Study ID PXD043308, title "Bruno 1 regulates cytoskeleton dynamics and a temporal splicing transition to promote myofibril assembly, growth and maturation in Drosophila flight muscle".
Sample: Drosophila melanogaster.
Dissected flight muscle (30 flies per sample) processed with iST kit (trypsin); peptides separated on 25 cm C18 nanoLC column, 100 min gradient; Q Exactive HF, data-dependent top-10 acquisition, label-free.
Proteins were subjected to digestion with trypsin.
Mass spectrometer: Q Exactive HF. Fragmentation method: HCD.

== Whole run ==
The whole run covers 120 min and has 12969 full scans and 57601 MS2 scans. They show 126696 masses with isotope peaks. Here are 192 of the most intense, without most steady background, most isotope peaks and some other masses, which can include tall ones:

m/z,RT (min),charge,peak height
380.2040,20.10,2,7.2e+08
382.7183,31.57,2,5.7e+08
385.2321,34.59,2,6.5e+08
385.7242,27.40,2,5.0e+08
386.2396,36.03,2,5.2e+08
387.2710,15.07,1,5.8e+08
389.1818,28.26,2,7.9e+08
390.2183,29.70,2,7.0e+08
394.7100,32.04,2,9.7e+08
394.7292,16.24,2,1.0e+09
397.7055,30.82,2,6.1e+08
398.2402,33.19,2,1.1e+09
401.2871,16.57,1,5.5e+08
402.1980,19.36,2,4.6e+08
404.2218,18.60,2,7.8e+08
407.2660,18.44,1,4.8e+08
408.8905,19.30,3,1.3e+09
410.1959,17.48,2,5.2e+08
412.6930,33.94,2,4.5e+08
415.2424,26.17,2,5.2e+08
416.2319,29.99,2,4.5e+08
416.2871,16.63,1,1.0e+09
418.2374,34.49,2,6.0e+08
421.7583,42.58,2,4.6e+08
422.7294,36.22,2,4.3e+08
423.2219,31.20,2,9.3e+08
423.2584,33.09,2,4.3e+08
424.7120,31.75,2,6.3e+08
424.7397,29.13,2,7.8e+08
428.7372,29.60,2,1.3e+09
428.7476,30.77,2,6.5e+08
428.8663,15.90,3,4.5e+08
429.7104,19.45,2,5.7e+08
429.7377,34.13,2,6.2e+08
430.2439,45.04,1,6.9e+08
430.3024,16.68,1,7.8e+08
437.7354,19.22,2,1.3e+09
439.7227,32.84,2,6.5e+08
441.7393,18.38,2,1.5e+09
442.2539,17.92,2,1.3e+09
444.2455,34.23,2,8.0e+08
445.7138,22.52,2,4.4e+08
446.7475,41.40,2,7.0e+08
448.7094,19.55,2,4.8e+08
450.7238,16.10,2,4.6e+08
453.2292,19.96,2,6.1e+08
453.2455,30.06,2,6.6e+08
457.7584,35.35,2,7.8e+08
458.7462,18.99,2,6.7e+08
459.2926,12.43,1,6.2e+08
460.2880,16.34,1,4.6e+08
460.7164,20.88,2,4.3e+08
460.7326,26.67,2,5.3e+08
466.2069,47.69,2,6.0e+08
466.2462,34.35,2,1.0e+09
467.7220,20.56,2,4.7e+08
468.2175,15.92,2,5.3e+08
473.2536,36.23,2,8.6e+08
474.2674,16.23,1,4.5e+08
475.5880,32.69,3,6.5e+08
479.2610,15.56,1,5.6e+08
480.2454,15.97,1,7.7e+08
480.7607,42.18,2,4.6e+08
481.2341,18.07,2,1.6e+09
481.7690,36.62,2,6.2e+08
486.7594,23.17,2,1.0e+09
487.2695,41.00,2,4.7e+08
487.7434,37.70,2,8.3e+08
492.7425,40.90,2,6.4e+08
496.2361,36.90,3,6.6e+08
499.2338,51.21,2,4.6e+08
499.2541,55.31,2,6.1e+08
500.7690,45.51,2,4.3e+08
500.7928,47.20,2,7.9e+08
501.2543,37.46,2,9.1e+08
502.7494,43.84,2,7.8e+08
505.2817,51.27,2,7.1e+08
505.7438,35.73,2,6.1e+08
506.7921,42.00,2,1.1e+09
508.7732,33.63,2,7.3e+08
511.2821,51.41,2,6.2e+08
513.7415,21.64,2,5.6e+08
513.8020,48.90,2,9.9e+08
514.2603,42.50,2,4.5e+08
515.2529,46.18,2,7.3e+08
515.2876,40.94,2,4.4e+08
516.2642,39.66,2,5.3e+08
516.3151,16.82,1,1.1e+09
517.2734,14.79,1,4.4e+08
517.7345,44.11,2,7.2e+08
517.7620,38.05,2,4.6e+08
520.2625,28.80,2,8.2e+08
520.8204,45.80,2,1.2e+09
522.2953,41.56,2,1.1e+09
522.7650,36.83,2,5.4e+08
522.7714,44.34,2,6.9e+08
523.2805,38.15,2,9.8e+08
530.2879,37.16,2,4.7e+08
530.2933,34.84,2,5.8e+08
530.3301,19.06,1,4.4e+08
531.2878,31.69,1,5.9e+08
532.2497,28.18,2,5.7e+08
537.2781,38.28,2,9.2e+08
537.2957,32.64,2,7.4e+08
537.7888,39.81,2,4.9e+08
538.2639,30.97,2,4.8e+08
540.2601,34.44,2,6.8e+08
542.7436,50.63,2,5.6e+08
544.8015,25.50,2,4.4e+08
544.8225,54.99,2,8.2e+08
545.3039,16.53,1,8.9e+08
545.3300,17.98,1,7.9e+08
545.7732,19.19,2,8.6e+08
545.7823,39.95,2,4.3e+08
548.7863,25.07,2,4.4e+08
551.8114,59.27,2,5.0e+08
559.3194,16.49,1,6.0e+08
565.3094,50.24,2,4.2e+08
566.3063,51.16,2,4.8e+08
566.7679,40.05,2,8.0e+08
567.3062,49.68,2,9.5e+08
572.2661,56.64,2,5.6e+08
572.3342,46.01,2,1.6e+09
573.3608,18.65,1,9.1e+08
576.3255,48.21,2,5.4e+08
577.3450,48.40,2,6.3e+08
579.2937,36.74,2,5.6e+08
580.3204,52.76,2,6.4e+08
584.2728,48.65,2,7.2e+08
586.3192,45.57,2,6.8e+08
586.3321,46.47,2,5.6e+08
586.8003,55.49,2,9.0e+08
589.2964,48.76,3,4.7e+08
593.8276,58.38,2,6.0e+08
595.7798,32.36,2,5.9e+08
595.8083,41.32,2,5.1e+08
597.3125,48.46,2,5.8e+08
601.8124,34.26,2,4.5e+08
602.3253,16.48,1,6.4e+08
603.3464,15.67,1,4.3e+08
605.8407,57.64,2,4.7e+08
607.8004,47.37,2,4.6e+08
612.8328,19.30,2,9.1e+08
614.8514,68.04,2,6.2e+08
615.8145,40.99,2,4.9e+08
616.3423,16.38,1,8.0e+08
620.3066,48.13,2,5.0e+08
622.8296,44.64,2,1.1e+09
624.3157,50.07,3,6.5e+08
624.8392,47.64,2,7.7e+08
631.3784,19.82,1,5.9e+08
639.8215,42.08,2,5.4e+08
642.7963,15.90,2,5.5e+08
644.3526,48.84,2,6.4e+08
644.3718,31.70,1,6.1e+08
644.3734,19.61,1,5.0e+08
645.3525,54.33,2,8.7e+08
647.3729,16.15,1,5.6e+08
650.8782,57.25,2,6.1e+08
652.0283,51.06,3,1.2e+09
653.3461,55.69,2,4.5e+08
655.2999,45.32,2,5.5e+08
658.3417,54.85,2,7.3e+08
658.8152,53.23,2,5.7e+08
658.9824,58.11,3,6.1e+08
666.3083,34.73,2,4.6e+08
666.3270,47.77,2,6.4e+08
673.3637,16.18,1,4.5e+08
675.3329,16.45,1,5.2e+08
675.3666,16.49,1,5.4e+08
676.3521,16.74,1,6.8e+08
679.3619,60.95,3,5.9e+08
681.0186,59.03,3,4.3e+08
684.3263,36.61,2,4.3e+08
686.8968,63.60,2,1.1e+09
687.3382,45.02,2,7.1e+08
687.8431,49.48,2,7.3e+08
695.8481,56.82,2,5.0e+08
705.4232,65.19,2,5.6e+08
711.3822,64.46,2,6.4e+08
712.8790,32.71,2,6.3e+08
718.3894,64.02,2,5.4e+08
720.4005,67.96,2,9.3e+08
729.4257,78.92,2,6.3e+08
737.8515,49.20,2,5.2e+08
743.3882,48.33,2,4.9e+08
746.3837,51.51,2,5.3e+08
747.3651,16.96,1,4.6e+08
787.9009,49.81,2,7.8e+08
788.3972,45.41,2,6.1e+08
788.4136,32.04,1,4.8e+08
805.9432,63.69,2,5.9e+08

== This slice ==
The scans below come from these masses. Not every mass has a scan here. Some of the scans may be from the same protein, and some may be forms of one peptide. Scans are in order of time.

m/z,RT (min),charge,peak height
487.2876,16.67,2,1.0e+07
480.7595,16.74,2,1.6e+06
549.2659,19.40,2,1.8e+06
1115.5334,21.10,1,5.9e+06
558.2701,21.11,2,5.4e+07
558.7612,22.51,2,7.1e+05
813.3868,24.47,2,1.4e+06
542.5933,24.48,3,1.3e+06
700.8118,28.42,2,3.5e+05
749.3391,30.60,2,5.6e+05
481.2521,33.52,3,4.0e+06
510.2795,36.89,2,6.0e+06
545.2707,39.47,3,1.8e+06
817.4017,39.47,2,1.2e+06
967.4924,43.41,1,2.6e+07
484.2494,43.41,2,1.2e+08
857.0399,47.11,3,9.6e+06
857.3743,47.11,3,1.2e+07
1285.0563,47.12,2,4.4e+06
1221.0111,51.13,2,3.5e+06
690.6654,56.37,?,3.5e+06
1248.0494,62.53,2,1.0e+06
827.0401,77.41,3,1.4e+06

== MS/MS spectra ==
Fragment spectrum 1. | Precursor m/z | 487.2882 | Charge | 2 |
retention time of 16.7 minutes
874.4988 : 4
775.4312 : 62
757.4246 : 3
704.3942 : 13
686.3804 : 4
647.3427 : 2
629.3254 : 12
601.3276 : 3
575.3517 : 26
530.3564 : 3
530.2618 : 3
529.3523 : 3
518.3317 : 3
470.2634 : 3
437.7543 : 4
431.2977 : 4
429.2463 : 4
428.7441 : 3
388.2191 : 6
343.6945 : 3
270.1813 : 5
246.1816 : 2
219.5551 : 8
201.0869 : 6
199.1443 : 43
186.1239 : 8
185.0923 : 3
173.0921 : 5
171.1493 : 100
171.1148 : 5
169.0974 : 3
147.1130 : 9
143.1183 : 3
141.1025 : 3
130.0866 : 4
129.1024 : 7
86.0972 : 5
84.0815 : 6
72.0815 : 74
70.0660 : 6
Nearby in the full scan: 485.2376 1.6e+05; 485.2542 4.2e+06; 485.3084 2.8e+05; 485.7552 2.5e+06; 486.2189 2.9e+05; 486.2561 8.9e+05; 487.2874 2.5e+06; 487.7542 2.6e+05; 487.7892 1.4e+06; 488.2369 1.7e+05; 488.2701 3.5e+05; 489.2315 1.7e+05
Assignment: VVAEGSK[+57.0215]VK 90%
From: Stretchin-Mlck, isoform R (Strn-Mlck, A1ZA73)
Peak identities:
874.4988 : 4 "y8"
775.4312 : 62 "y7"
757.4246 : 3 "y7-18"
704.3942 : 13 "y6"
686.3804 : 4 "y6-18"
647.3427 : 2 "?"
629.3254 : 12 "?"
601.3276 : 3 "?"
575.3517 : 26 "y5"
530.3564 : 3 "?"
530.2618 : 3 "?"
529.3523 : 3 "?"
518.3317 : 3 "y4"
470.2634 : 3 "?"
437.7543 : 4 "y8^2+"
431.2977 : 4 "y3"
429.2463 : 4 "internal-GSK[+57.0215]V"
428.7441 : 3 "y8-18^2+"
388.2191 : 6 "y7^2+"
343.6945 : 3 "y6-18^2+"
270.1813 : 5 "b3"
246.1816 : 2 "y2"
219.5551 : 8 "?"
201.0869 : 6 "internal-AE"
199.1443 : 43 "b2"
186.1239 : 8 "?"
185.0923 : 3 "?"
173.0921 : 5 "internal-AE-28"
171.1493 : 100 "a2"
171.1148 : 5 "internal-VA"
169.0974 : 3 "?"
147.1130 : 9 "y1"
143.1183 : 3 "internal-VA-28"
141.1025 : 3 "?"
130.0866 : 4 "y1-17"
129.1024 : 7 "y1-18"
86.0972 : 5 "?"
84.0815 : 6 "imm K-17"
72.0815 : 74 "imm V"
70.0660 : 6 "?"

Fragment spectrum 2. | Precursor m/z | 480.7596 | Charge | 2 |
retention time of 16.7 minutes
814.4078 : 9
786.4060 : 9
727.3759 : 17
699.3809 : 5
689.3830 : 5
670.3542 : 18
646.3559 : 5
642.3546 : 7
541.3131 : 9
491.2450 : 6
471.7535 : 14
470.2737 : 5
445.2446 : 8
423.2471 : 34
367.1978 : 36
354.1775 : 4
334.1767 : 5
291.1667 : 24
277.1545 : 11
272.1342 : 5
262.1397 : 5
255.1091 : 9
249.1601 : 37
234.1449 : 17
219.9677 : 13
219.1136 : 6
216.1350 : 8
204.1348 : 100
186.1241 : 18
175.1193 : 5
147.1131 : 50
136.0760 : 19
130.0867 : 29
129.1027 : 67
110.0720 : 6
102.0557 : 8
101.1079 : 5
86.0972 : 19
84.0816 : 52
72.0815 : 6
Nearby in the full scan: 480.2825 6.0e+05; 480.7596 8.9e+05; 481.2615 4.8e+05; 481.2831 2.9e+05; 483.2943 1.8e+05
Assignment: DRVVAEGSK 99%
From: Stretchin-Mlck, isoform R (Strn-Mlck, A1ZA73)
Peak identities:
814.4078 : 9 "b8"
786.4060 : 9 "?"
727.3759 : 17 "b7"
699.3809 : 5 "a7"
689.3830 : 5 "y7"
670.3542 : 18 "b6"
646.3559 : 5 "?"
642.3546 : 7 "a6"
541.3131 : 9 "b5"
491.2450 : 6 "y5"
471.7535 : 14 "p-18^2+"
470.2737 : 5 "b4"
445.2446 : 8 "?"
423.2471 : 34 "y8^2+"
367.1978 : 36 "?"
354.1775 : 4 "b3-17"
334.1767 : 5 "?"
291.1667 : 24 "y3"
277.1545 : 11 "?"
272.1342 : 5 "b2"
262.1397 : 5 "?"
255.1091 : 9 "b2-17"
249.1601 : 37 "?"
234.1449 : 17 "y2"
219.9677 : 13 "?"
219.1136 : 6 "?"
216.1350 : 8 "y2-18"
204.1348 : 100 "?"
186.1241 : 18 "?"
175.1193 : 5 "?"
147.1131 : 50 "y1"
136.0760 : 19 "?"
130.0867 : 29 "y1-17"
129.1027 : 67 "y1-18"
110.0720 : 6 "?"
102.0557 : 8 "imm E"
101.1079 : 5 "imm K"
86.0972 : 19 "?"
84.0816 : 52 "imm K-17"
72.0815 : 6 "imm V"

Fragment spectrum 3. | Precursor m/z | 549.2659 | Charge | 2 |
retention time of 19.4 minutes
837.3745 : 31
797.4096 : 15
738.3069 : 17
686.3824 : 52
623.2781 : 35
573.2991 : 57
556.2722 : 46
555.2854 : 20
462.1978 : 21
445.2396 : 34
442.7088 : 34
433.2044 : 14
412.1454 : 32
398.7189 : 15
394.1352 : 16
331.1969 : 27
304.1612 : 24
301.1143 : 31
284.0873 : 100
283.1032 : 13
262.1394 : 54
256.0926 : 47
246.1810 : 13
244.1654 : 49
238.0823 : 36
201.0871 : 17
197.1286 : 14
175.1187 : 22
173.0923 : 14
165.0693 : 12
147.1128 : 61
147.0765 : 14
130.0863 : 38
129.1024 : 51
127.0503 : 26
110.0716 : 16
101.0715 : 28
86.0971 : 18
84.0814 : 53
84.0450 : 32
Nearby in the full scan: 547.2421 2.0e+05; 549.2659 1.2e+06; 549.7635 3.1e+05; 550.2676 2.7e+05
Assignment: D[-18.0106]GEQIQNSPK 70%; else DGE[-18.0106]QIQNSPK 20%
Same sequence; the site is what is uncertain.
From: Stretchin-Mlck, isoform R (Strn-Mlck, A1ZA73)
Peak identities, taking the likeliest candidate:
837.3745 : 31 "?"
797.4096 : 15 "y7-17"
738.3069 : 17 "?"
686.3824 : 52 "y6"
623.2781 : 35 "?"
573.2991 : 57 "y5"
556.2722 : 46 "y5-17"
555.2854 : 20 "y5-18"
462.1978 : 21 "?"
445.2396 : 34 "y4"
442.7088 : 34 "?"
433.2044 : 14 "?"
412.1454 : 32 "b4"
398.7189 : 15 "y7-18^2+"
394.1352 : 16 "b4-18"
331.1969 : 27 "y3"
304.1612 : 24 "?"
301.1143 : 31 "?"
284.0873 : 100 "b3"
283.1032 : 13 "?"
262.1394 : 54 "?"
256.0926 : 47 "a3"
246.1810 : 13 "?"
244.1654 : 49 "y2"
238.0823 : 36 "?"
201.0871 : 17 "?"
197.1286 : 14 "?"
175.1187 : 22 "?"
173.0923 : 14 "?"
165.0693 : 12 "?"
147.1128 : 61 "y1"
147.0765 : 14 "?"
130.0863 : 38 "y1-17"
129.1024 : 51 "y1-18"
127.0503 : 26 "a2"
110.0716 : 16 "?"
101.0715 : 28 "imm Q"
86.0971 : 18 "imm L/I"
84.0814 : 53 "imm K-17"
84.0450 : 32 "imm E-18"

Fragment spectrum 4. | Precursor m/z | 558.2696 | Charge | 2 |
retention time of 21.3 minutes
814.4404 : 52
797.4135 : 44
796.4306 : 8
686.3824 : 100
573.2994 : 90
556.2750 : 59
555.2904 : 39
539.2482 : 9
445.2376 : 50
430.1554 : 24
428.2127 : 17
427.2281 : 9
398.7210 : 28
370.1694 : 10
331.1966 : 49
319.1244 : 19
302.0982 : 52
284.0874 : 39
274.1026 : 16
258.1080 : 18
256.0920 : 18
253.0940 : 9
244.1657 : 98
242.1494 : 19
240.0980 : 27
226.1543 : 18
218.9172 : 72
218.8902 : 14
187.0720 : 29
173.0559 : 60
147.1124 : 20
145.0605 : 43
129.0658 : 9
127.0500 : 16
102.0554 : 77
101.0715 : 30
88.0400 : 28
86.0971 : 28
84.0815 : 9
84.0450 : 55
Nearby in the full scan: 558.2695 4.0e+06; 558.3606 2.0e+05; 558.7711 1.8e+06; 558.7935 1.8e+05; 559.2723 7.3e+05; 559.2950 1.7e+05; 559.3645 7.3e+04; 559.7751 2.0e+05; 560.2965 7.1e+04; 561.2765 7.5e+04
Assignment: DGEQIQNSPK 99%
From: Stretchin-Mlck, isoform R (Strn-Mlck, A1ZA73)
Peak identities:
814.4404 : 52 "y7"
797.4135 : 44 "y7-17"
796.4306 : 8 "y7-18"
686.3824 : 100 "y6"
573.2994 : 90 "y5"
556.2750 : 59 "y5-17"
555.2904 : 39 "y5-18"
539.2482 : 9 "?"
445.2376 : 50 "y4"
430.1554 : 24 "b4"
428.2127 : 17 "y4-17"
427.2281 : 9 "y4-18"
398.7210 : 28 "y7-18^2+"
370.1694 : 10 "?"
331.1966 : 49 "y3"
319.1244 : 19 "?"
302.0982 : 52 "b3"
284.0874 : 39 "b3-18"
274.1026 : 16 "a3"
258.1080 : 18 "internal-EQ"
256.0920 : 18 "?"
253.0940 : 9 "?"
244.1657 : 98 "y2"
242.1494 : 19 "internal-QI"
240.0980 : 27 "internal-EQ-18"
226.1543 : 18 "y2-18"
218.9172 : 72 "?"
218.8902 : 14 "?"
187.0720 : 29 "internal-GE"
173.0559 : 60 "b2"
147.1124 : 20 "y1"
145.0605 : 43 "a2"
129.0658 : 9 "?"
127.0500 : 16 "?"
102.0554 : 77 "imm E"
101.0715 : 30 "imm Q"
88.0400 : 28 "a1"
86.0971 : 28 "imm L/I"
84.0815 : 9 "imm K-17"
84.0450 : 55 "imm E-18"

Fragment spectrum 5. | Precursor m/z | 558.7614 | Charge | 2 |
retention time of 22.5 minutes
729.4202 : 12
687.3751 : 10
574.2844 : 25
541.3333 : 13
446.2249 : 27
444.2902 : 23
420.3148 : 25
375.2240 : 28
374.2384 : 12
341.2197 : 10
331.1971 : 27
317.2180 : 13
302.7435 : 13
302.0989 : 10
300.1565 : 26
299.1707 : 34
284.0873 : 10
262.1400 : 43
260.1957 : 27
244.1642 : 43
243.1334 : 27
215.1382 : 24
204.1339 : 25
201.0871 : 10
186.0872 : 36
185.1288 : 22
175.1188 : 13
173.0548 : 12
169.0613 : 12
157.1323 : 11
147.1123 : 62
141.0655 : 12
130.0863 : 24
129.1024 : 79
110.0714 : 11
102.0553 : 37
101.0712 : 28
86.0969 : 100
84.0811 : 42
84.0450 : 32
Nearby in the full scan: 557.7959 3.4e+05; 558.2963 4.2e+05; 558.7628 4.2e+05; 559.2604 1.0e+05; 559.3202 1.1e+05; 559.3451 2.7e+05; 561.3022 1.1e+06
Compared with scan 4, this peptide measures about 0.98 Da heavier. The peaks in common include that scan's b2, b3, y1, y2 and y3. Shifted by that mass: that scan's y4 to 446.2249, y5 to 574.2844, y6 to 687.3751.
Assignment: DGEQIQN[+0.9840]SPK 95%
From: Stretchin-Mlck, isoform R (Strn-Mlck, A1ZA73)
Peak identities:
729.4202 : 12 "?"
687.3751 : 10 "y6"
574.2844 : 25 "y5"
541.3333 : 13 "?"
446.2249 : 27 "y4"
444.2902 : 23 "?"
420.3148 : 25 "?"
375.2240 : 28 "?"
374.2384 : 12 "?"
341.2197 : 10 "?"
331.1971 : 27 "y3"
317.2180 : 13 "?"
302.7435 : 13 "?"
302.0989 : 10 "b3"
300.1565 : 26 "?"
299.1707 : 34 "?"
284.0873 : 10 "b3-18"
262.1400 : 43 "?"
260.1957 : 27 "?"
244.1642 : 43 "y2"
243.1334 : 27 "?"
215.1382 : 24 "?"
204.1339 : 25 "?"
201.0871 : 10 "?"
186.0872 : 36 "?"
185.1288 : 22 "?"
175.1188 : 13 "?"
173.0548 : 12 "b2"
169.0613 : 12 "?"
157.1323 : 11 "?"
147.1123 : 62 "y1"
141.0655 : 12 "?"
130.0863 : 24 "y1-17"
129.1024 : 79 "y1-18"
110.0714 : 11 "?"
102.0553 : 37 "imm E"
101.0712 : 28 "imm Q"
86.0969 : 100 "imm L/I"
84.0811 : 42 "imm K-17"
84.0450 : 32 "imm E-18"

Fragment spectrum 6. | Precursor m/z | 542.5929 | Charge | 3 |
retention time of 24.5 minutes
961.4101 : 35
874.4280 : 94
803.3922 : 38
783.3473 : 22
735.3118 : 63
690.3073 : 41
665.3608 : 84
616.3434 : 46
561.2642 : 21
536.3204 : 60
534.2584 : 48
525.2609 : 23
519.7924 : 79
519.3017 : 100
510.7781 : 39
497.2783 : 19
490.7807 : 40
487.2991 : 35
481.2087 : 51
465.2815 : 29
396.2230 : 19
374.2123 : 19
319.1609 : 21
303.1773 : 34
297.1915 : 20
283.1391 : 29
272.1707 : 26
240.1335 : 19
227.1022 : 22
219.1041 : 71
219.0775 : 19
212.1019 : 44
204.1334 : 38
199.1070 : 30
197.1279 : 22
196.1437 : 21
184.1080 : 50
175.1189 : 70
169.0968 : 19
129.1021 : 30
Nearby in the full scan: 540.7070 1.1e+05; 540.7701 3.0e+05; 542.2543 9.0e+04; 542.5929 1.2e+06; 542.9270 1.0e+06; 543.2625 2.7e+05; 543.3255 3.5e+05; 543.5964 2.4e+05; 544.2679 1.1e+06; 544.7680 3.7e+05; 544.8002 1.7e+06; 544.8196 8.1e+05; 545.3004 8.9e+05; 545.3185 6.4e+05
Assignment: KPAPAAEPESEAEDGK 90%
From: Stretchin-Mlck, isoform R (Strn-Mlck, A1ZA73)
Peak identities:
961.4101 : 35 "y9"
874.4280 : 94 "b9-17"
803.3922 : 38 "?"
783.3473 : 22 "?"
735.3118 : 63 "y7"
690.3073 : 41 "?"
665.3608 : 84 "b7"
616.3434 : 46 "?"
561.2642 : 21 "?"
536.3204 : 60 "b6"
534.2584 : 48 "?"
525.2609 : 23 "?"
519.7924 : 79 "?"
519.3017 : 100 "?"
510.7781 : 39 "?"
497.2783 : 19 "?"
490.7807 : 40 "?"
487.2991 : 35 "?"
481.2087 : 51 "y9^2+"
465.2815 : 29 "b5"
396.2230 : 19 "?"
374.2123 : 19 "?"
319.1609 : 21 "y3"
303.1773 : 34 "?"
297.1915 : 20 "b3"
283.1391 : 29 "?"
272.1707 : 26 "?"
240.1335 : 19 "internal-APA"
227.1022 : 22 "?"
219.1041 : 71 "?"
219.0775 : 19 "?"
212.1019 : 44 "?"
204.1334 : 38 "y2"
199.1070 : 30 "?"
197.1279 : 22 "?"
196.1437 : 21 "?"
184.1080 : 50 "?"
175.1189 : 70 "?"
169.0968 : 19 "?"
129.1021 : 30 "y1-18"

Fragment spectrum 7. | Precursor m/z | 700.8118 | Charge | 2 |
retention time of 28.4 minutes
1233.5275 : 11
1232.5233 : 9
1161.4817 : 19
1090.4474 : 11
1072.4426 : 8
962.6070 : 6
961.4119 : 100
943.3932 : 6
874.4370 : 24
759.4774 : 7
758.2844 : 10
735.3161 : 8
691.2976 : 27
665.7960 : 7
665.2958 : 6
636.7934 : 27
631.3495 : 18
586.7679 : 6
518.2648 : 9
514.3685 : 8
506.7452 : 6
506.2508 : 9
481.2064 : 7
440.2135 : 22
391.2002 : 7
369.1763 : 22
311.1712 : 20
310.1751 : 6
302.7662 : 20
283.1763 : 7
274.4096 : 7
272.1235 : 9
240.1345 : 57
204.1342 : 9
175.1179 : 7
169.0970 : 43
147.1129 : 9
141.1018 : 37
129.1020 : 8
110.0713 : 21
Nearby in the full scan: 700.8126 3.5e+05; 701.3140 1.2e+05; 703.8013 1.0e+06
Relative to scan 6, the neutral mass is about 225.15 Da lighter. The peaks in common include that scan's y2, y7, y9 and y9^2+. Shifted by that mass: that scan's b5 to 240.1345 (b3 here), b6 to 311.1712 (b4 here), b7 to 440.2135 (b5 here).
Assignment: APAAEPESEAEDGK 99%
From: Stretchin-Mlck, isoform R (Strn-Mlck, A1ZA73)
Peak identities:
1233.5275 : 11 "y12 13C"
1232.5233 : 9 "y12"
1161.4817 : 19 "y11"
1090.4474 : 11 "y10"
1072.4426 : 8 "y10-18"
962.6070 : 6 "?"
961.4119 : 100 "y9"
943.3932 : 6 "y9-18"
874.4370 : 24 "?"
759.4774 : 7 "?"
758.2844 : 10 "?"
735.3161 : 8 "y7"
691.2976 : 27 "?"
665.7960 : 7 "y13^2+ 13C"
665.2958 : 6 "y13^2+"
636.7934 : 27 "?"
631.3495 : 18 "?"
586.7679 : 6 "?"
518.2648 : 9 "?"
514.3685 : 8 "?"
506.7452 : 6 "?"
506.2508 : 9 "?"
481.2064 : 7 "y9^2+"
440.2135 : 22 "b5"
391.2002 : 7 "?"
369.1763 : 22 "internal-PAAE"
311.1712 : 20 "b4"
310.1751 : 6 "?"
302.7662 : 20 "?"
283.1763 : 7 "a4"
274.4096 : 7 "?"
272.1235 : 9 "internal-AAE"
240.1345 : 57 "b3"
204.1342 : 9 "y2"
175.1179 : 7 "?"
169.0970 : 43 "b2"
147.1129 : 9 "y1"
141.1018 : 37 "a2"
129.1020 : 8 "y1-18"
110.0713 : 21 "?"

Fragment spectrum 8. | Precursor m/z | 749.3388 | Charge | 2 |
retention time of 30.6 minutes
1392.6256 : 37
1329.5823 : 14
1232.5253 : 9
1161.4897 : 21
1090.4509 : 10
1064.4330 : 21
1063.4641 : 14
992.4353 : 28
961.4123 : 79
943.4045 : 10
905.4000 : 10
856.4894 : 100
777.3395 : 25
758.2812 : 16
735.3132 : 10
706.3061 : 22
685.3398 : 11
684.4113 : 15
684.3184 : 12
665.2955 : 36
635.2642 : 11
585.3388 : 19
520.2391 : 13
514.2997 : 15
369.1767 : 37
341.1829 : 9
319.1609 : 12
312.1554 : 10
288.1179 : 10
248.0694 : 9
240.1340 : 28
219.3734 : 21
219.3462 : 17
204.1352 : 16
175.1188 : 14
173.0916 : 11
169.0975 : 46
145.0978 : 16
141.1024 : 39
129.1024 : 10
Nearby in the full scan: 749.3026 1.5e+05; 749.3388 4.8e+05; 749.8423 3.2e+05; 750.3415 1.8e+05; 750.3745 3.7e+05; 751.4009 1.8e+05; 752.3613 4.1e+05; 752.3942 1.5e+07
Relative to scan 7, the neutral mass is about 97.05 Da heavier. Recurring here: scan 7's y2, y7, y9, y10, y11, y12 and y13^2+.
Assignment: PAPAAEPESEAEDGK 99%
From: Stretchin-Mlck, isoform R (Strn-Mlck, A1ZA73)
Peak identities:
1392.6256 : 37 "?"
1329.5823 : 14 "y13"
1232.5253 : 9 "y12"
1161.4897 : 21 "y11"
1090.4509 : 10 "y10"
1064.4330 : 21 "?"
1063.4641 : 14 "?"
992.4353 : 28 "?"
961.4123 : 79 "y9"
943.4045 : 10 "y9-18"
905.4000 : 10 "?"
856.4894 : 100 "?"
777.3395 : 25 "?"
758.2812 : 16 "?"
735.3132 : 10 "y7"
706.3061 : 22 "?"
685.3398 : 11 "?"
684.4113 : 15 "?"
684.3184 : 12 "?"
665.2955 : 36 "y13^2+"
635.2642 : 11 "?"
585.3388 : 19 "?"
520.2391 : 13 "?"
514.2997 : 15 "?"
369.1767 : 37 "internal-PAAE"
341.1829 : 9 "?"
319.1609 : 12 "y3"
312.1554 : 10 "?"
288.1179 : 10 "internal-SEA"
248.0694 : 9 "?"
240.1340 : 28 "internal-APA"
219.3734 : 21 "?"
219.3462 : 17 "?"
204.1352 : 16 "y2"
175.1188 : 14 "?"
173.0916 : 11 "?"
169.0975 : 46 "b2"
145.0978 : 16 "?"
141.1024 : 39 "a2"
129.1024 : 10 "y1-18"

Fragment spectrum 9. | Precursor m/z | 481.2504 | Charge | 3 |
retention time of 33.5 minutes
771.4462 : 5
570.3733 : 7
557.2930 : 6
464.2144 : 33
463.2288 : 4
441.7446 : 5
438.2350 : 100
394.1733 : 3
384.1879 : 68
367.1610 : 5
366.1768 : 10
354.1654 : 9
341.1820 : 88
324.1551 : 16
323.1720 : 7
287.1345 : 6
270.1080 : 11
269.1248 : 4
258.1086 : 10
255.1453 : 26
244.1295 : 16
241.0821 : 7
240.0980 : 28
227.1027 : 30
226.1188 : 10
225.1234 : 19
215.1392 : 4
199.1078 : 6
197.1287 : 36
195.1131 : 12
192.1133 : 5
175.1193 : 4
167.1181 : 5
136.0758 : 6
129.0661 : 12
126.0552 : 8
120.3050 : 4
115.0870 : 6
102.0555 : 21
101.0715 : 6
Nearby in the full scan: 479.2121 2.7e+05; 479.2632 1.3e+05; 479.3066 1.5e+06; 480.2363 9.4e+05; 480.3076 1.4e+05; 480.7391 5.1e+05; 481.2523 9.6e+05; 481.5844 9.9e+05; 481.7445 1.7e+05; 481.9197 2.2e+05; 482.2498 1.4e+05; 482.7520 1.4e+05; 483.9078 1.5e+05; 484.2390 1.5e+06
Assignment: DGEQIQNSPK[+57.0215]IR 40%
From: Stretchin-Mlck, isoform R (Strn-Mlck, A1ZA73), if the peptide is right
Peak identities:
771.4462 : 5 "y6"
570.3733 : 7 "y4"
557.2930 : 6 "?"
464.2144 : 33 "?"
463.2288 : 4 "?"
441.7446 : 5 "y7-17^2+"
438.2350 : 100 "?"
394.1733 : 3 "?"
384.1879 : 68 "?"
367.1610 : 5 "?"
366.1768 : 10 "?"
354.1654 : 9 "?"
341.1820 : 88 "?"
324.1551 : 16 "?"
323.1720 : 7 "?"
287.1345 : 6 "?"
270.1080 : 11 "?"
269.1248 : 4 "?"
258.1086 : 10 "?"
255.1453 : 26 "?"
244.1295 : 16 "?"
241.0821 : 7 "?"
240.0980 : 28 "?"
227.1027 : 30 "?"
226.1188 : 10 "?"
225.1234 : 19 "?"
215.1392 : 4 "?"
199.1078 : 6 "?"
197.1287 : 36 "?"
195.1131 : 12 "?"
192.1133 : 5 "?"
175.1193 : 4 "y1"
167.1181 : 5 "?"
136.0758 : 6 "?"
129.0661 : 12 "?"
126.0552 : 8 "?"
120.3050 : 4 "?"
115.0870 : 6 "?"
102.0555 : 21 "imm E"
101.0715 : 6 "imm Q"

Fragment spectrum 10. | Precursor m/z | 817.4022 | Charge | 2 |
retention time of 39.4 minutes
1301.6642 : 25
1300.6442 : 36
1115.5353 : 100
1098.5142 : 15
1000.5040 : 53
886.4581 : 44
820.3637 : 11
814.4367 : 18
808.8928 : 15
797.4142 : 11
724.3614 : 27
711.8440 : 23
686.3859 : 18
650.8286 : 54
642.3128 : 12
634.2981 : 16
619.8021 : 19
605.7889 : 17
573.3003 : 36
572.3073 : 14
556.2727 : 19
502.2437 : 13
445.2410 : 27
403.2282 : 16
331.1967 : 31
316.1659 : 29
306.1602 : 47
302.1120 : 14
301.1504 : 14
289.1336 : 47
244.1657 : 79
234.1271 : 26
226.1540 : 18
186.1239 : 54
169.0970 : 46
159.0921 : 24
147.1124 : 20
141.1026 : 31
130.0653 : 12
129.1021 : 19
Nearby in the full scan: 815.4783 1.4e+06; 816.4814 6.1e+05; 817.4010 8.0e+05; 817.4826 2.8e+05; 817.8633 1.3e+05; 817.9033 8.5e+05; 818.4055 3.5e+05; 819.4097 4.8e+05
Compared with scan 4, this peptide measures about 518.27 Da heavier. Shared peaks include that scan's y1, y2, y3, y4, y5, y6 and y7. Moved by the same mass: that scan's b3 to 820.3637 (b6 here).
Assignment: WFK[+57.0215]DGEQIQNSPK 90%
From: Stretchin-Mlck, isoform R (Strn-Mlck, A1ZA73)
Peak identities:
1301.6642 : 25 "?"
1300.6442 : 36 "y11"
1115.5353 : 100 "y10"
1098.5142 : 15 "y10-17"
1000.5040 : 53 "y9"
886.4581 : 44 "?"
820.3637 : 11 "b6"
814.4367 : 18 "y7"
808.8928 : 15 "p-17^2+"
797.4142 : 11 "y7-17"
724.3614 : 27 "y12^2+"
711.8440 : 23 "?"
686.3859 : 18 "y6"
650.8286 : 54 "y11^2+"
642.3128 : 12 "y11-17^2+"
634.2981 : 16 "b4"
619.8021 : 19 "?"
605.7889 : 17 "?"
573.3003 : 36 "y5"
572.3073 : 14 "?"
556.2727 : 19 "y5-17"
502.2437 : 13 "b3-17"
445.2410 : 27 "y4"
403.2282 : 16 "?"
331.1967 : 31 "y3"
316.1659 : 29 "?"
306.1602 : 47 "a2"
302.1120 : 14 "?"
301.1504 : 14 "internal-K[+57.0215]D"
289.1336 : 47 "?"
244.1657 : 79 "y2"
234.1271 : 26 "?"
226.1540 : 18 "y2-18"
186.1239 : 54 "?"
169.0970 : 46 "?"
159.0921 : 24 "imm W"
147.1124 : 20 "y1"
141.1026 : 31 "?"
130.0653 : 12 "?"
129.1021 : 19 "y1-18"

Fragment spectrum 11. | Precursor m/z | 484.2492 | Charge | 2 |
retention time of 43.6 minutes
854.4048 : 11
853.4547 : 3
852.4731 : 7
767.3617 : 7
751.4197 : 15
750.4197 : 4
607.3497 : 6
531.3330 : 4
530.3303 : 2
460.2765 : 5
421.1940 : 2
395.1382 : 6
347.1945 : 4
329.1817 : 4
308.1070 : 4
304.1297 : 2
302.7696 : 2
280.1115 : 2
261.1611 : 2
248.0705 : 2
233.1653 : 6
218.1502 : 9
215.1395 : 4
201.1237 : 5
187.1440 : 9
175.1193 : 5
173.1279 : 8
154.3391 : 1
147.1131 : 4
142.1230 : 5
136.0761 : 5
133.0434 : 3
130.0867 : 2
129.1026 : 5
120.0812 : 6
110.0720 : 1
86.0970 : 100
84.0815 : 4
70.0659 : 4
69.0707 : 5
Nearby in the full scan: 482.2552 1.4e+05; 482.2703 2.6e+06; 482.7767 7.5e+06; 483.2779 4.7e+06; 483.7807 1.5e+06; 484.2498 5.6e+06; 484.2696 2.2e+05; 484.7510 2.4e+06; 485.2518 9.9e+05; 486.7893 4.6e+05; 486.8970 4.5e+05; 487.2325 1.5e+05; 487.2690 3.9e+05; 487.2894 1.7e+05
Assignment: ISC[+57.0215]FLEAK 99%
From: Stretchin-Mlck, isoform R (Strn-Mlck, A1ZA73)
Peak identities:
854.4048 : 11 "y7"
853.4547 : 3 "?"
852.4731 : 7 "?"
767.3617 : 7 "?"
751.4197 : 15 "?"
750.4197 : 4 "?"
607.3497 : 6 "y5"
531.3330 : 4 "?"
530.3303 : 2 "?"
460.2765 : 5 "y4"
421.1940 : 2 "internal-C[+57.0215]FL"
395.1382 : 6 "internal-SC[+57.0215]F"
347.1945 : 4 "y3"
329.1817 : 4 "y3-18"
308.1070 : 4 "internal-C[+57.0215]F"
304.1297 : 2 "?"
302.7696 : 2 "?"
280.1115 : 2 "internal-C[+57.0215]F-28"
261.1611 : 2 "internal-FL"
248.0705 : 2 "internal-SC[+57.0215]"
233.1653 : 6 "internal-FL-28"
218.1502 : 9 "y2"
215.1395 : 4 "?"
201.1237 : 5 "b2"
187.1440 : 9 "?"
175.1193 : 5 "?"
173.1279 : 8 "a2"
154.3391 : 1 "?"
147.1131 : 4 "y1"
142.1230 : 5 "?"
136.0761 : 5 "?"
133.0434 : 3 "imm C(cam)"
130.0867 : 2 "y1-17"
129.1026 : 5 "y1-18"
120.0812 : 6 "imm F"
110.0720 : 1 "?"
86.0970 : 100 "imm L/I"
84.0815 : 4 "imm K-17"
70.0659 : 4 "?"
69.0707 : 5 "?"

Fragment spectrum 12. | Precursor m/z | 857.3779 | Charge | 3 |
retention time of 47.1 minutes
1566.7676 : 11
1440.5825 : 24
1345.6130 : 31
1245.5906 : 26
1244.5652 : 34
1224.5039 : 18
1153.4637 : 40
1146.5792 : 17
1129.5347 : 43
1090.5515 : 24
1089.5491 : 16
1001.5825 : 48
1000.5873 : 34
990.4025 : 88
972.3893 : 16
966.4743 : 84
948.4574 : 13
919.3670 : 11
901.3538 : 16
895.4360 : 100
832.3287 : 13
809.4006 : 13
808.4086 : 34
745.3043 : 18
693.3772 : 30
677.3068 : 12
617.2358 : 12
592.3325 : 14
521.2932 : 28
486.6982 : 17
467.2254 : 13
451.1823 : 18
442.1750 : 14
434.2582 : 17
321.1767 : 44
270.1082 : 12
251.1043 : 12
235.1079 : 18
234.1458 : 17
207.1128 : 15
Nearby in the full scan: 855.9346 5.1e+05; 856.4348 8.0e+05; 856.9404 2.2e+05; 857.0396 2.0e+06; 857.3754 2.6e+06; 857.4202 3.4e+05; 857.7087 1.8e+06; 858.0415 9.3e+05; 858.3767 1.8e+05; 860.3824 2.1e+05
Assignment: KEEDDGASSAYATDYASDTASLSSK with an M+1 precursor 99%
From: Stretchin-Mlck, isoform R (Strn-Mlck, A1ZA73)
Peak identities:
1566.7676 : 11 "?"
1440.5825 : 24 "b14"
1345.6130 : 31 "y13"
1245.5906 : 26 "?"
1244.5652 : 34 "y12"
1224.5039 : 18 "b12"
1153.4637 : 40 "b11"
1146.5792 : 17 "?"
1129.5347 : 43 "y11"
1090.5515 : 24 "?"
1089.5491 : 16 "?"
1001.5825 : 48 "?"
1000.5873 : 34 "?"
990.4025 : 88 "b10"
972.3893 : 16 "b10-18"
966.4743 : 84 "y10"
948.4574 : 13 "y10-18"
919.3670 : 11 "b9"
901.3538 : 16 "b9-18"
895.4360 : 100 "y9"
832.3287 : 13 "b8"
809.4006 : 13 "?"
808.4086 : 34 "y8"
745.3043 : 18 "b7"
693.3772 : 30 "y7"
677.3068 : 12 "?"
617.2358 : 12 "b5"
592.3325 : 14 "y6"
521.2932 : 28 "y5"
486.6982 : 17 "b10-18^2+"
467.2254 : 13 "?"
451.1823 : 18 "b9-18^2+"
442.1750 : 14 "?"
434.2582 : 17 "y4"
321.1767 : 44 "y3"
270.1082 : 12 "?"
251.1043 : 12 "?"
235.1079 : 18 "internal-AY"
234.1458 : 17 "y2"
207.1128 : 15 "internal-AY-28"

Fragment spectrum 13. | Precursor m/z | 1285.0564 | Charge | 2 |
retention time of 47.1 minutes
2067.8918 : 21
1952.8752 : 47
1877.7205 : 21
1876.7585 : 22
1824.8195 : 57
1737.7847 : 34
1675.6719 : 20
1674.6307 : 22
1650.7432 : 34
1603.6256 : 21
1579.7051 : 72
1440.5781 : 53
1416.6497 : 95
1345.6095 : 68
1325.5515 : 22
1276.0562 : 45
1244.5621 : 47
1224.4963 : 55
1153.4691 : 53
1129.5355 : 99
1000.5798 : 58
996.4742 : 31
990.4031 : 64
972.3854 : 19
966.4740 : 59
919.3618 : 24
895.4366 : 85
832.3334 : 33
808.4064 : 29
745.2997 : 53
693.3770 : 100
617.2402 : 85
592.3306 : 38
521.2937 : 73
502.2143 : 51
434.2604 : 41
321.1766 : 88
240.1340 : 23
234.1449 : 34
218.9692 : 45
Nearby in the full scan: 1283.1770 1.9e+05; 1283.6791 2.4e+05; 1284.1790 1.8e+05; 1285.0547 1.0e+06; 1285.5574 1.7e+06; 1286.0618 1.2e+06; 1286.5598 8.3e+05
Assignment: KEEDDGASSAYATDYASDTASLSSK 99%
From: Stretchin-Mlck, isoform R (Strn-Mlck, A1ZA73)
Peak identities:
2067.8918 : 21 "y21"
1952.8752 : 47 "y20"
1877.7205 : 21 "?"
1876.7585 : 22 "?"
1824.8195 : 57 "y18"
1737.7847 : 34 "y17"
1675.6719 : 20 "?"
1674.6307 : 22 "?"
1650.7432 : 34 "y16"
1603.6256 : 21 "b15"
1579.7051 : 72 "y15"
1440.5781 : 53 "b14"
1416.6497 : 95 "y14"
1345.6095 : 68 "y13"
1325.5515 : 22 "b13"
1276.0562 : 45 "p-18^2+"
1244.5621 : 47 "y12"
1224.4963 : 55 "b12"
1153.4691 : 53 "b11"
1129.5355 : 99 "y11"
1000.5798 : 58 "?"
996.4742 : 31 "?"
990.4031 : 64 "b10"
972.3854 : 19 "b10-18"
966.4740 : 59 "y10"
919.3618 : 24 "b9"
895.4366 : 85 "y9"
832.3334 : 33 "b8"
808.4064 : 29 "y8"
745.2997 : 53 "b7"
693.3770 : 100 "y7"
617.2402 : 85 "b5"
592.3306 : 38 "y6"
521.2937 : 73 "y5"
502.2143 : 51 "b4"
434.2604 : 41 "y4"
321.1766 : 88 "y3"
240.1340 : 23 "b2-18"
234.1449 : 34 "y2"
218.9692 : 45 "?"

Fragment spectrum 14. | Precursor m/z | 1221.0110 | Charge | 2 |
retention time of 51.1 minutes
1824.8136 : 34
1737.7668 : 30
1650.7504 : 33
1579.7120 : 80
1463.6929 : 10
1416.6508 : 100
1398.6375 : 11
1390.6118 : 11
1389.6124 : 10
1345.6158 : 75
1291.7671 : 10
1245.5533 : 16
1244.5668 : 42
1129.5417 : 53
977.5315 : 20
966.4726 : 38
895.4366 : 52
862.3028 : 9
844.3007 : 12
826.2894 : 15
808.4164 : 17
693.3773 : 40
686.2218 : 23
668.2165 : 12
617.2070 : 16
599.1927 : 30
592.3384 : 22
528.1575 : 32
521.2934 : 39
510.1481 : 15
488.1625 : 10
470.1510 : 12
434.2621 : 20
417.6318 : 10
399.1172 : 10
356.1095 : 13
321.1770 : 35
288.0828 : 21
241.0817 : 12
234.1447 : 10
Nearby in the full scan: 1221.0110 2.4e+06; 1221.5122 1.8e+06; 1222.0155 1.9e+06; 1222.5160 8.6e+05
Compared with scan 13, this peptide measures about 128.09 Da lighter. The peaks in common include that scan's y11, y12, y13, y14, y15, y16, y17 and y18. Shifted by that mass: scan 13's b7 to 617.2070 (b6 here), b10 to 862.3028 (b9 here).
Assignment: EEDDGASSAYATDYASDTASLSSK 99%
From: Stretchin-Mlck, isoform R (Strn-Mlck, A1ZA73)
Peak identities:
1824.8136 : 34 "y18"
1737.7668 : 30 "y17"
1650.7504 : 33 "y16"
1579.7120 : 80 "y15"
1463.6929 : 10 "?"
1416.6508 : 100 "y14"
1398.6375 : 11 "y14-18"
1390.6118 : 11 "?"
1389.6124 : 10 "?"
1345.6158 : 75 "y13"
1291.7671 : 10 "?"
1245.5533 : 16 "?"
1244.5668 : 42 "y12"
1129.5417 : 53 "y11"
977.5315 : 20 "?"
966.4726 : 38 "y10"
895.4366 : 52 "y9"
862.3028 : 9 "b9"
844.3007 : 12 "b9-18"
826.2894 : 15 "?"
808.4164 : 17 "?"
693.3773 : 40 "y7"
686.2218 : 23 "b7-18"
668.2165 : 12 "?"
617.2070 : 16 "b6"
599.1927 : 30 "b6-18"
592.3384 : 22 "?"
528.1575 : 32 "b5-18"
521.2934 : 39 "y5"
510.1481 : 15 "?"
488.1625 : 10 "?"
470.1510 : 12 "?"
434.2621 : 20 "y4"
417.6318 : 10 "?"
399.1172 : 10 "?"
356.1095 : 13 "b3-18"
321.1770 : 35 "y3"
288.0828 : 21 "internal-DDG"
241.0817 : 12 "b2-18"
234.1447 : 10 "y2"

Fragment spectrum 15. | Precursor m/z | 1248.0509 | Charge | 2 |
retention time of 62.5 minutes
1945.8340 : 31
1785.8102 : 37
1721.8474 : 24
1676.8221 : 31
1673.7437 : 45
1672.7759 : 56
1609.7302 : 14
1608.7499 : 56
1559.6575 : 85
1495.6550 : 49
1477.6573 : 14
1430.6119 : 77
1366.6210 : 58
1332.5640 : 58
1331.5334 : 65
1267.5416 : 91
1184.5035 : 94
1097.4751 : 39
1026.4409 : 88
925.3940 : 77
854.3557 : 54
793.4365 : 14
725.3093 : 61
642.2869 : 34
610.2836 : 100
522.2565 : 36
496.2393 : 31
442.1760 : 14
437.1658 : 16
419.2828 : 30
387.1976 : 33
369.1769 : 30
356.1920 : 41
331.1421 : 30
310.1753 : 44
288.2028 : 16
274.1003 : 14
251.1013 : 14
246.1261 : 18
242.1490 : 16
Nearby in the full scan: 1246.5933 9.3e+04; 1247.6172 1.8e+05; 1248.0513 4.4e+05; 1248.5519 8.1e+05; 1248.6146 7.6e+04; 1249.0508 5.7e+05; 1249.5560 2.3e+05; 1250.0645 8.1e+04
Assignment: YSEGLC[+57.0215]LLEVM[+15.9949]SATAEDNGEYK 99%
From: Stretchin-Mlck, isoform R (Strn-Mlck, A1ZA73)
Peak identities:
1945.8340 : 31 "y17"
1785.8102 : 37 "y16"
1721.8474 : 24 "?"
1676.8221 : 31 "?"
1673.7437 : 45 "?"
1672.7759 : 56 "?"
1609.7302 : 14 "?"
1608.7499 : 56 "?"
1559.6575 : 85 "y14"
1495.6550 : 49 "y14-64"
1477.6573 : 14 "?"
1430.6119 : 77 "y13"
1366.6210 : 58 "?"
1332.5640 : 58 "?"
1331.5334 : 65 "y12"
1267.5416 : 91 "y12-64"
1184.5035 : 94 "y11"
1097.4751 : 39 "y10"
1026.4409 : 88 "y9"
925.3940 : 77 "y8"
854.3557 : 54 "y7"
793.4365 : 14 "?"
725.3093 : 61 "y6"
642.2869 : 34 "?"
610.2836 : 100 "y5"
522.2565 : 36 "?"
496.2393 : 31 "y4"
442.1760 : 14 "?"
437.1658 : 16 "b4"
419.2828 : 30 "?"
387.1976 : 33 "?"
369.1769 : 30 "?"
356.1920 : 41 "?"
331.1421 : 30 "internal-GLC[+57.0215]"
310.1753 : 44 "y2"
288.2028 : 16 "?"
274.1003 : 14 "?"
251.1013 : 14 "b2"
246.1261 : 18 "?"
242.1490 : 16 "?"

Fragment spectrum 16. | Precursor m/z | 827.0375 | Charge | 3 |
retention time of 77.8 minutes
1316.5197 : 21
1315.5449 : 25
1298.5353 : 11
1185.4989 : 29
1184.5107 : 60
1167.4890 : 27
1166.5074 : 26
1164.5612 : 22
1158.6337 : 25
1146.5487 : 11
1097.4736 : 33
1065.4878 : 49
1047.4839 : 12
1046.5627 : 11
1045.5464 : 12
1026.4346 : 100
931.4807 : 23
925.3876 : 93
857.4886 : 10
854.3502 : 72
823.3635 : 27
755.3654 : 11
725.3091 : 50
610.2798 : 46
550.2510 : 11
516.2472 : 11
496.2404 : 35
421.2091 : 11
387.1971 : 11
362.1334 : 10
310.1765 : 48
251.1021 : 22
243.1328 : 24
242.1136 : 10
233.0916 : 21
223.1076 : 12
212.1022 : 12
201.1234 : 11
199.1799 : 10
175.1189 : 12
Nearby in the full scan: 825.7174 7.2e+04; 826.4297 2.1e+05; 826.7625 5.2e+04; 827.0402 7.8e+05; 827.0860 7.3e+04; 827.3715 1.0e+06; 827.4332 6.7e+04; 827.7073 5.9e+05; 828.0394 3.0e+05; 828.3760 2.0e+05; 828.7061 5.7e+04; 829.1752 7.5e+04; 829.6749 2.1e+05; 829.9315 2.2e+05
Compared with scan 15, this peptide measures about 16.00 Da lighter. The peaks in common include that scan's y4, y5, y6, y7, y8, y9, y10 and y11. Shifted by that mass: that scan's y12 to 1315.5449.
Assignment: YSEGLC[+57.0215]LLEVMSATAEDNGEYK 99%
From: Stretchin-Mlck, isoform R (Strn-Mlck, A1ZA73)
Peak identities:
1316.5197 : 21 "?"
1315.5449 : 25 "y12"
1298.5353 : 11 "?"
1185.4989 : 29 "?"
1184.5107 : 60 "y11"
1167.4890 : 27 "?"
1166.5074 : 26 "?"
1164.5612 : 22 "b10"
1158.6337 : 25 "?"
1146.5487 : 11 "b10-18"
1097.4736 : 33 "y10"
1065.4878 : 49 "b9"
1047.4839 : 12 "b9-18"
1046.5627 : 11 "?"
1045.5464 : 12 "?"
1026.4346 : 100 "y9"
931.4807 : 23 "?"
925.3876 : 93 "y8"
857.4886 : 10 "?"
854.3502 : 72 "y7"
823.3635 : 27 "b7"
755.3654 : 11 "?"
725.3091 : 50 "y6"
610.2798 : 46 "y5"
550.2510 : 11 "b5"
516.2472 : 11 "internal-C[+57.0215]LLE"
496.2404 : 35 "y4"
421.2091 : 11 "y3-18"
387.1971 : 11 "?"
362.1334 : 10 "b3-18"
310.1765 : 48 "y2"
251.1021 : 22 "b2"
243.1328 : 24 "internal-LE"
242.1136 : 10 "?"
233.0916 : 21 "b2-18"
223.1076 : 12 "a2"
212.1022 : 12 "?"
201.1234 : 11 "?"
199.1799 : 10 "?"
175.1189 : 12 "?"

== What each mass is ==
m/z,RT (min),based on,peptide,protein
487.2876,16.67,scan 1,VVAEGSK[+57.0215]VK,Strn-Mlck
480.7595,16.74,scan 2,DRVVAEGSK,Strn-Mlck
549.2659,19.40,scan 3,D[-18.0106]GEQIQNSPK (site uncertain),Strn-Mlck
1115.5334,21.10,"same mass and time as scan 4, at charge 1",DGEQIQNSPK,Strn-Mlck
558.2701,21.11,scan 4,DGEQIQNSPK,Strn-Mlck
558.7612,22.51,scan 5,DGEQIQN[+0.9840]SPK,Strn-Mlck
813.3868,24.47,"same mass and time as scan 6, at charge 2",KPAPAAEPESEAEDGK,Strn-Mlck
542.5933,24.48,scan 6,KPAPAAEPESEAEDGK,Strn-Mlck
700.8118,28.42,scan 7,APAAEPESEAEDGK,Strn-Mlck
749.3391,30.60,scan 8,PAPAAEPESEAEDGK,Strn-Mlck
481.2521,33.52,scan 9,DGEQIQNSPK[+57.0215]IR (only a guess),"Strn-Mlck, if the peptide is right"
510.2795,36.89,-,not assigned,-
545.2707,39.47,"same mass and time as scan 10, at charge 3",WFK[+57.0215]DGEQIQNSPK,Strn-Mlck
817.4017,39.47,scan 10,WFK[+57.0215]DGEQIQNSPK,Strn-Mlck
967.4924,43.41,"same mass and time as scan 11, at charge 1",ISC[+57.0215]FLEAK,Strn-Mlck
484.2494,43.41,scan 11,ISC[+57.0215]FLEAK,Strn-Mlck
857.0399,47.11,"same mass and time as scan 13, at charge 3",KEEDDGASSAYATDYASDTASLSSK,Strn-Mlck
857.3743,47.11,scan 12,KEEDDGASSAYATDYASDTASLSSK with an M+1 precursor,Strn-Mlck
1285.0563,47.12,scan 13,KEEDDGASSAYATDYASDTASLSSK,Strn-Mlck
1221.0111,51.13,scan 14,EEDDGASSAYATDYASDTASLSSK,Strn-Mlck
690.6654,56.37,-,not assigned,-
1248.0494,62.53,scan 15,YSEGLC[+57.0215]LLEVM[+15.9949]SATAEDNGEYK,Strn-Mlck
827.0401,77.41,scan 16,YSEGLC[+57.0215]LLEVMSATAEDNGEYK,Strn-Mlck

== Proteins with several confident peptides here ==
- Scans 1, 2, 3, 4, 5, 6, 7, 8, 10, 11, 12, 13, 14, 15 and 16: 11 peptides of Stretchin-Mlck, isoform R (Strn-Mlck, A1ZA73). These scans cover residues 1192-1207, 1214-1238, 1254-1272, 1278-1290 and 1295-1316 of its 1918 residues. Scan 9 may belong here too.